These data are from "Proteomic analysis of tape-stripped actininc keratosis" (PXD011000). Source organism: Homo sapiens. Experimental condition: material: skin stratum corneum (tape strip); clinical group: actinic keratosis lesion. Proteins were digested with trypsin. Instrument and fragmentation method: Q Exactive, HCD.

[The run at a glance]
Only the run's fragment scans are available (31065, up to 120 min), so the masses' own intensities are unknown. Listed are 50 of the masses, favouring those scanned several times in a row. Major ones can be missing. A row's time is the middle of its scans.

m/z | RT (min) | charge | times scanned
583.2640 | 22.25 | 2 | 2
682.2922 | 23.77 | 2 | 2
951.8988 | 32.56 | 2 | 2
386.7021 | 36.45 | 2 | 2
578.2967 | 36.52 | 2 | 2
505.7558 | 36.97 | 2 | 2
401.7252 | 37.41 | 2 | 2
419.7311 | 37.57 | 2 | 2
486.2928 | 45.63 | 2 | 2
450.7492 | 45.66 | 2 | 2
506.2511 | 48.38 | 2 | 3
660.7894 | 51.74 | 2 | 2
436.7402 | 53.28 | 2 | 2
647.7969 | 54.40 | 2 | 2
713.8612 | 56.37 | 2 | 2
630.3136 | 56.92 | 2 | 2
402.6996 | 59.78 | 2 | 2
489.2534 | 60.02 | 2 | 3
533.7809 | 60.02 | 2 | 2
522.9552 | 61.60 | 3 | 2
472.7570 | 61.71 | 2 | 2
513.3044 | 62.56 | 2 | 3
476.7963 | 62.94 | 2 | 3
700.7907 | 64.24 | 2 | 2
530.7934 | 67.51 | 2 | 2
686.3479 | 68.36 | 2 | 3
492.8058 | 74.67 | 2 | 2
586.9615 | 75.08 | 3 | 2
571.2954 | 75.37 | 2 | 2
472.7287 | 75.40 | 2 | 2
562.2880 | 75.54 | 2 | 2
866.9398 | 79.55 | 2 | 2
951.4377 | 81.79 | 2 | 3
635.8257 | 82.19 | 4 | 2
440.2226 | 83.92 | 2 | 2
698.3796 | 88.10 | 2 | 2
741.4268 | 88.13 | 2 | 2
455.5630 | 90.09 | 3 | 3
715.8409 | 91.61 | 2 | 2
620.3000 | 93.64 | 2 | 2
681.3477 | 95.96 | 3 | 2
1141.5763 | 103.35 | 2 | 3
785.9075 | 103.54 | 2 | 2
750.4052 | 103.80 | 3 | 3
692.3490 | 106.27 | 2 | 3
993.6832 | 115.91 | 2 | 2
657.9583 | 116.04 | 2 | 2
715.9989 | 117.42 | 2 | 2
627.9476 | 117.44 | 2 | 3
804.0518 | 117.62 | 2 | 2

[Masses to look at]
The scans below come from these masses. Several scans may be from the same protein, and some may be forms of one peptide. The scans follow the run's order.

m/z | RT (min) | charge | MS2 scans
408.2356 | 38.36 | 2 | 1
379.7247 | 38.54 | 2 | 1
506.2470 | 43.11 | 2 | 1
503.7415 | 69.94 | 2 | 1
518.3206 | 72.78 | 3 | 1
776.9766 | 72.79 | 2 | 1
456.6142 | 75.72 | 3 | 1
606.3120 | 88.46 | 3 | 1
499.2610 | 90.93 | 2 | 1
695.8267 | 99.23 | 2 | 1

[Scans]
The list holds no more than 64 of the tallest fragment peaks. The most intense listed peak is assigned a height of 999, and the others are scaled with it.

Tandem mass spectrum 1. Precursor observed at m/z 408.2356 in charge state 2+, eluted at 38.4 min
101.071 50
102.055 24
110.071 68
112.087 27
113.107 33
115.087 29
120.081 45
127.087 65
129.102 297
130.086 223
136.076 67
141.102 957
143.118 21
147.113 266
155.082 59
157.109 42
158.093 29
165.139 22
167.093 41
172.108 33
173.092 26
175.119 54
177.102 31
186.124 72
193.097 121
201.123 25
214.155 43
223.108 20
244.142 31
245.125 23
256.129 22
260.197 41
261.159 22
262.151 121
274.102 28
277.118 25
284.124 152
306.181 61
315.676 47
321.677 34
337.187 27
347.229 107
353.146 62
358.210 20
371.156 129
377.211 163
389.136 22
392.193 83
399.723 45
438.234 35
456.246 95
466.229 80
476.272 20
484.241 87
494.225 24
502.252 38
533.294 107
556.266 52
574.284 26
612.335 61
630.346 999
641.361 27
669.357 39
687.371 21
Peptide matches:
* [+57.0215]-KPGESLK [90%]
Ions assigned: 102.06 (immonium E) | 129.10 (y1-H2O) | 130.09 (y1-NH3) | 147.11 (y1) | 186.12 (b1) | 260.20 (y2) | 274.10 (internal GES) | 284.12 (internal PGE) | 315.68 (y6++) | 347.23 (y3) | 371.16 (internal PGES) | 399.72 (parent-NH3++) | 476.27 (y4) | 484.24 (internal PGESL) | 533.29 (y5) | 612.34 (y6-H2O) | 630.35 (y6) | 641.36 (a6) | 669.36 (b6)

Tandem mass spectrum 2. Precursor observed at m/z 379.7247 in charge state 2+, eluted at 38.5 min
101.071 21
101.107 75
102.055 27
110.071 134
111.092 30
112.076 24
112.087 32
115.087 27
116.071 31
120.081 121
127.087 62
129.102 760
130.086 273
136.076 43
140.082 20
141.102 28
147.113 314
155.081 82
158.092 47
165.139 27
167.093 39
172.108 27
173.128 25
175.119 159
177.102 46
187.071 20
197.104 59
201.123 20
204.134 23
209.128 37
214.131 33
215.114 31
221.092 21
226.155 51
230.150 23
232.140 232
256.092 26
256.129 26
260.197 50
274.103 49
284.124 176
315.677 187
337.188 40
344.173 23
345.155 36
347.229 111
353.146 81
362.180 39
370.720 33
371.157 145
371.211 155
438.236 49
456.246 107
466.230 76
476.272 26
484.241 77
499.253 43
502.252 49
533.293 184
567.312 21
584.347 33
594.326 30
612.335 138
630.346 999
Relative to scan 1, this peptide measures about 57.02 Da lighter. The peaks in common include scan 1's y1, y2, y3, y4, y5, y6 and y6++. Moved by the same mass: that scan's b6 to 612.34.
Peptide matches:
* KPGESLK [99%]
Ions assigned: 101.11 (a1) | 102.06 (immonium E) | 127.09 (internal PG-CO) | 129.10 (y1-H2O) | 130.09 (y1-NH3) | 147.11 (y1) | 155.08 (internal PG) | 173.13 (internal SL-CO) | 187.07 (internal GE) | 201.12 (internal SL) | 209.13 (b2-NH3) | 226.16 (b2) | 256.09 (internal GES-H2O) | 260.20 (y2) | 274.10 (internal GES) | 284.12 (internal PGE) | 315.68 (y6++) | 347.23 (y3) | 370.72 (parent-H2O++) | 371.16 (internal PGES) | 371.21 (parent-NH3++) | 476.27 (y4) | 484.24 (internal PGESL) | 499.25 (b5) | 533.29 (y5) | 594.33 (b6-H2O) | 612.34 (b6) | 630.35 (y6)

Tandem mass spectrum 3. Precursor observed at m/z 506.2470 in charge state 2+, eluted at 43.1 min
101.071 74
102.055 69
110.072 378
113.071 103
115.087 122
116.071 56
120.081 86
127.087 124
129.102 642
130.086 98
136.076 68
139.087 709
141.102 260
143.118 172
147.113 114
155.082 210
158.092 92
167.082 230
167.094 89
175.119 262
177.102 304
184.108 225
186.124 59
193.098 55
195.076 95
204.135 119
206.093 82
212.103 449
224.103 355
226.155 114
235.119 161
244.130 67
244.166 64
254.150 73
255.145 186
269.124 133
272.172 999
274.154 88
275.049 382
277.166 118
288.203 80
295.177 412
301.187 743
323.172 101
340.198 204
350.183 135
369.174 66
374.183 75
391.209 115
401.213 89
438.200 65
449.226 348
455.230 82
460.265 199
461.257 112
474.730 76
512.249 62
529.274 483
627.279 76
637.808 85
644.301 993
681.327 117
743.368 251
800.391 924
Peptide matches:
* [+57.0215]-GPGVDQEPR [80%]
Ions assigned: 101.07 (immonium Q) | 102.06 (immonium E) | 127.09 (internal PG-CO) | 155.08 (internal PG) | 158.09 (y1-NH3) | 175.12 (y1) | 184.11 (a2) | 212.10 (b2) | 254.15 (internal PGV) | 255.15 (y2-NH3) | 269.12 (b3) | 272.17 (y2) | 350.18 (b4-H2O) | 369.17 (internal PGVD) | 401.21 (y3) | 449.23 (y8++) | 512.25 (y4-NH3) | 529.27 (y4) | 627.28 (y5-NH3) | 644.30 (y5) | 743.37 (y6) | 800.39 (y7)

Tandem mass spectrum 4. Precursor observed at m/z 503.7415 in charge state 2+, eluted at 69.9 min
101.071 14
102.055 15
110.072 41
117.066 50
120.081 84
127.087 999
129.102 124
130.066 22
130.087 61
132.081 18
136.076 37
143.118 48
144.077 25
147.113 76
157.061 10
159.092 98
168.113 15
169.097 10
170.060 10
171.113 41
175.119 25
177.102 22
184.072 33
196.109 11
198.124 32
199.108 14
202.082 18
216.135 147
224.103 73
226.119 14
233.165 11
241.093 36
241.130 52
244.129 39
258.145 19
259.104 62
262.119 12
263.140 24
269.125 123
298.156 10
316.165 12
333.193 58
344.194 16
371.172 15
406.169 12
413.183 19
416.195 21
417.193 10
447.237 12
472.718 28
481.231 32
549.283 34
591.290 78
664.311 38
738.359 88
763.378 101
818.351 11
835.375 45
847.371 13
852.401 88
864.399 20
Peptide matches:
* [+57.0215]-PNFSGNWK [85%]
Ions assigned: 120.08 (immonium F) | 127.09 (a1) | 129.10 (y1-H2O) | 130.09 (y1-NH3) | 147.11 (y1) | 159.09 (immonium W) | 241.09 (internal SGN-H2O) | 241.13 (a2) | 259.10 (internal SGN) | 262.12 (internal NF) | 269.13 (b2) | 316.17 (y2-NH3) | 333.19 (y2) | 416.20 (b3) | 447.24 (y3) | 591.29 (y5) | 738.36 (y6) | 835.38 (y7-NH3) | 852.40 (y7)

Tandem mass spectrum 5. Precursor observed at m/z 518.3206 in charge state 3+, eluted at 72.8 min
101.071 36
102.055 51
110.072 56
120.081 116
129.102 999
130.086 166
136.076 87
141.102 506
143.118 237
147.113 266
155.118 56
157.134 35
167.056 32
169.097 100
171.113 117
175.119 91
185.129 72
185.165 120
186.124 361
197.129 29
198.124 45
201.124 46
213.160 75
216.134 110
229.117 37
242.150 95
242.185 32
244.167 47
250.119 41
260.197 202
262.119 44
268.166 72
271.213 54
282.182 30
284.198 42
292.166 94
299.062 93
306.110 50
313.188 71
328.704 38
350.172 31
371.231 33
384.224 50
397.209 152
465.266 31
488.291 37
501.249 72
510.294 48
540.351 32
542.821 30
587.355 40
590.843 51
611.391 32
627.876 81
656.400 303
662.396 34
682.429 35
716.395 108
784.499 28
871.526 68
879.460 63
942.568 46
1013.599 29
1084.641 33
Peptide matches:
* [+57.0215]-KIAVAAASKPAVEIK [85%]
* K[+57.0215]IAVAAASKPAVEIK [5%]
Same sequence; the site is what is uncertain.
Ions assigned for the leading candidate: 102.06 (immonium E) | 129.10 (y1-H2O) | 130.09 (y1-NH3) | 141.10 (b2-H2O++) | 147.11 (y1) | 186.12 (b1) | 242.15 (internal AVA) | 242.19 (y2-H2O) | 260.20 (y2) | 268.17 (internal PAV) | 271.21 (a2) | 282.18 (b2-NH3) | 284.20 (internal IAV) | 313.19 (internal SKP) | 328.70 (y6++) | 371.23 (y3-H2O) | 384.22 (internal ASKP) | 397.21 (internal PAVE) | 510.29 (internal PAVEI) | 540.35 (b5) | 542.82 (y11++) | 611.39 (b6) | 627.88 (y13++) | 656.40 (y6) | 682.43 (b7) | 784.50 (y7) | 871.53 (y8) | 942.57 (y9) | 1013.60 (y10) | 1084.64 (y11)

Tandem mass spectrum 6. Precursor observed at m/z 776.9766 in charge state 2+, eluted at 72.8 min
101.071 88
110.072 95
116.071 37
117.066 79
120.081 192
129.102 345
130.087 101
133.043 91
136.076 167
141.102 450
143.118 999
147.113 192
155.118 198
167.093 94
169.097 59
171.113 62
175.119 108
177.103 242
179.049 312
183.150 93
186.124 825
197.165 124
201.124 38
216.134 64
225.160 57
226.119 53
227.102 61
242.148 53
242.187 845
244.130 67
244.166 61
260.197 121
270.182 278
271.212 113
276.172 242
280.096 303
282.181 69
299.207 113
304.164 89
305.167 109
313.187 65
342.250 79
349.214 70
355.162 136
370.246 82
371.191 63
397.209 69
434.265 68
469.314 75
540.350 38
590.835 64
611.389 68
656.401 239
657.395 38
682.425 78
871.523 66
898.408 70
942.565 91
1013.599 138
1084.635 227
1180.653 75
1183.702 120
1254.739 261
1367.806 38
The same neutral mass as scan 5, at another charge and at about the same time. The peaks in common include scan 5's b7, y1, y2, y6, y8, y9, y10 and y11.
Peptide matches:
* [+57.0215]-KIAVAAASKPAVEIK [80%]
* K[+57.0215]IAVAAASKPAVEIK [10%]
Same sequence; the site is what is uncertain.
Ions assigned for the leading candidate: 129.10 (y1-H2O) | 130.09 (y1-NH3) | 147.11 (y1) | 186.12 (b1) | 242.15 (internal AVA) | 242.19 (y2-H2O) | 260.20 (y2) | 271.21 (a2) | 282.18 (b2-NH3) | 299.21 (b2) | 313.19 (internal SKP) | 342.25 (a3) | 370.25 (b3) | 397.21 (internal PAVE) | 469.31 (b4) | 540.35 (b5) | 611.39 (b6) | 656.40 (y6) | 682.43 (b7) | 871.52 (y8) | 942.57 (y9) | 1013.60 (y10) | 1084.64 (y11) | 1183.70 (y12) | 1254.74 (y13)

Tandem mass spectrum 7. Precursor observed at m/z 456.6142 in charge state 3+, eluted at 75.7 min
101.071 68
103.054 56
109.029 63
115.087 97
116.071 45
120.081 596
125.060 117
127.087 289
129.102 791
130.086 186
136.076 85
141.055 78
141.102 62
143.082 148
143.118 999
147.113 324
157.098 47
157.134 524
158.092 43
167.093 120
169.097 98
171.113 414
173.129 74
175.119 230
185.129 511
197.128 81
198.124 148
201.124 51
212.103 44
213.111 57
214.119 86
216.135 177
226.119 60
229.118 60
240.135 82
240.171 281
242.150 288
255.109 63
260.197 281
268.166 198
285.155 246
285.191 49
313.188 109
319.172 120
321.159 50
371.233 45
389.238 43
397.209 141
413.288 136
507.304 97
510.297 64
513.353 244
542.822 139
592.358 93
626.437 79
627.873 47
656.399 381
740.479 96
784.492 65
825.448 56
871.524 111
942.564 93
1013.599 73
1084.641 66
Compared with scan 5, the neutral mass is about 185.12 Da lighter. Recurring here: that scan's y6, y7, y8, y9, y10, y11, y11++ and y13++.
Peptide matches:
* IAVAAASKPAVEIK [99%]
Ions assigned: 129.10 (y1-H2O) | 130.09 (y1-NH3) | 147.11 (y1) | 157.13 (a2) | 185.13 (b2) | 214.12 (internal AAA) | 242.15 (internal AVA) | 260.20 (y2) | 268.17 (internal PAV) | 313.19 (internal SKP) | 371.23 (y3-H2O) | 389.24 (y3) | 397.21 (internal PAVE) | 507.30 (y10++) | 542.82 (y11++) | 592.36 (y12++) | 627.87 (y13++) | 656.40 (y6) | 784.49 (y7) | 871.52 (y8) | 942.56 (y9) | 1013.60 (y10) | 1084.64 (y11)

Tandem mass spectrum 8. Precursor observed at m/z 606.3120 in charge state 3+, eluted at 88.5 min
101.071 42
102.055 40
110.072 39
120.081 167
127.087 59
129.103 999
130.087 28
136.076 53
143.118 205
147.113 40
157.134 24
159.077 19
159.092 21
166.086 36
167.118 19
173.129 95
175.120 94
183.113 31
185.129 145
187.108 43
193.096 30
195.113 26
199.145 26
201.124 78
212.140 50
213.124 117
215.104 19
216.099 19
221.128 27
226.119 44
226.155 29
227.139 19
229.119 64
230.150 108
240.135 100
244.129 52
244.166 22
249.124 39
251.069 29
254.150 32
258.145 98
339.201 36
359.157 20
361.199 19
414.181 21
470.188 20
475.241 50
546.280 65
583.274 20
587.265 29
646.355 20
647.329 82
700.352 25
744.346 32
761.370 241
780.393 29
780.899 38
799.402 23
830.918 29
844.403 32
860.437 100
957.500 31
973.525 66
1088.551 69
Peptide matches:
* [+57.0215]-VTVEDKDLVNTANWR [90%]
Ions assigned: 102.06 (immonium E) | 129.10 (a1) | 159.09 (immonium W) | 173.13 (internal TV-CO) | 175.12 (y1) | 183.11 (internal TV-H2O) | 201.12 (internal TV) | 216.10 (internal NT) | 229.12 (internal VE) | 230.15 (a2) | 240.14 (b2-H2O) | 244.13 (internal DK) | 258.15 (b2) | 339.20 (b3-H2O) | 359.16 (internal DKD) | 361.20 (y2) | 475.24 (y3) | 546.28 (y4) | 583.27 (b5-H2O) | 647.33 (y5) | 744.35 (y6-NH3) | 761.37 (y6) | 780.39 (y13++) | 780.90 (y13++ isotope) | 830.92 (y14++) | 844.40 (b7) | 860.44 (y7) | 957.50 (b8) | 973.53 (y8) | 1088.55 (y9)

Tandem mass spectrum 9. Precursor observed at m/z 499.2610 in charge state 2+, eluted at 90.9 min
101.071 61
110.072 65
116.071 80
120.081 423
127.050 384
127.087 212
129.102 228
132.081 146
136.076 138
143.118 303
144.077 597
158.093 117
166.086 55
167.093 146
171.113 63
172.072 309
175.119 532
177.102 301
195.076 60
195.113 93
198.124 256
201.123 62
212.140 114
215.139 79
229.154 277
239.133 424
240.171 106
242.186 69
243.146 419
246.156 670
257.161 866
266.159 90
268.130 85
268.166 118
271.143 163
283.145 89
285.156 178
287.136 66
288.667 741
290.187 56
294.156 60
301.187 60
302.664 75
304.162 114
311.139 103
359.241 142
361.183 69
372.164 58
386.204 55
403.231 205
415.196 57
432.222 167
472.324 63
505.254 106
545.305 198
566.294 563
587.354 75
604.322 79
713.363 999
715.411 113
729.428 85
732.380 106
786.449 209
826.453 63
Peptide matches:
* [+57.0215]-NLFYVER [85%]
Ions assigned: 120.08 (immonium F) | 136.08 (immonium Y) | 144.08 (a1) | 158.09 (y1-NH3) | 172.07 (b1) | 175.12 (y1) | 257.16 (a2) | 268.13 (b2-NH3) | 283.15 (internal FY-CO) | 285.16 (b2) | 287.14 (y2-NH3) | 304.16 (y2) | 311.14 (internal FY) | 386.20 (y3-NH3) | 403.23 (y3) | 415.20 (b3-NH3) | 432.22 (b3) | 566.29 (y4) | 713.36 (y5) | 826.45 (y6)

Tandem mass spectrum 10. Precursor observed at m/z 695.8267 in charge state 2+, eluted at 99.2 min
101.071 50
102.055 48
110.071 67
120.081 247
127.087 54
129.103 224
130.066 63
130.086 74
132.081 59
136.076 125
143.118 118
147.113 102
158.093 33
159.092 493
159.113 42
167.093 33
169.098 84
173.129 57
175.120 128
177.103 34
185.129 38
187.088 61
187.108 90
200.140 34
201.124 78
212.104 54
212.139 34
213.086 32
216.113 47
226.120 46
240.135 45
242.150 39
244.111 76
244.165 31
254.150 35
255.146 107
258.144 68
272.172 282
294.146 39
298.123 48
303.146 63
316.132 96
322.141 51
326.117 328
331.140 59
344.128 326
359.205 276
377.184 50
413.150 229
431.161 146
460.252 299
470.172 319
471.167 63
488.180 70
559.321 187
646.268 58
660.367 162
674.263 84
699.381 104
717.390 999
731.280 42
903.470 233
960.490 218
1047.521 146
Peptide matches:
* C[+39.9949]TVSGWGTVTSPR [70%]
Ions assigned: 158.09 (y1-NH3) | 159.09 (immonium W) | 159.11 (internal VS-CO) | 169.10 (internal VS-H2O) | 173.13 (internal TV-CO) | 175.12 (y1) | 187.11 (internal VS) | 201.12 (internal TV) | 216.11 (internal GW-CO) | 240.14 (internal GTV-H2O) | 244.11 (internal GW) | 255.15 (y2-NH3) | 258.14 (internal GTV) | 272.17 (y2) | 316.13 (a3) | 326.12 (b3-H2O) | 331.14 (internal SGW) | 344.13 (b3) | 359.21 (y3) | 413.15 (b4-H2O) | 431.16 (b4) | 460.25 (y4) | 470.17 (b5-H2O) | 488.18 (b5) | 559.32 (y5) | 646.27 (a6) | 660.37 (y6) | 674.26 (b6) | 699.38 (y7-H2O) | 717.39 (y7) | 731.28 (b7) | 903.47 (y8) | 960.49 (y9) | 1047.52 (y10)

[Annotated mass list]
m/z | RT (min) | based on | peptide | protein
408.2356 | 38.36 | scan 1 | [+57.0215]-KPGESLK | IGHV5-51
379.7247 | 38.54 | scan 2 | KPGESLK | IGHV5-51
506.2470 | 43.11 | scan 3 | [+57.0215]-GPGVDQEPR (uncertain) | DSC2, if the peptide is right
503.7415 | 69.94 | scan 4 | [+57.0215]-PNFSGNWK | CRABP2
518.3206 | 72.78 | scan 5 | [+57.0215]-KIAVAAASKPAVEIK (site uncertain) | CRABP2
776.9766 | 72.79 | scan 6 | [+57.0215]-KIAVAAASKPAVEIK (site uncertain) | CRABP2
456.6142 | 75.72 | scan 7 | IAVAAASKPAVEIK | CRABP2
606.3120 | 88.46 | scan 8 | [+57.0215]-VTVEDKDLVNTANWR | DSC2
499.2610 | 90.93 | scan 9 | [+57.0215]-NLFYVER | DSC2
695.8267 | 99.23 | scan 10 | C[+39.9949]TVSGWGTVTSPR (uncertain) | KLK8, if the peptide is right

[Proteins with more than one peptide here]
- Scans 4, 5, 6 and 7: 3 peptides of Cellular retinoic acid-binding protein 2 (CRABP2, P29373). These scans cover residues 2-9 and 31-45 of its 138 residues.
- Scans 8 and 9: 2 peptides of Desmocollin-2 (DSC2, Q02487). These scans cover residues 184-190 and 376-390 of its 901 residues. Scan 3 may belong here too.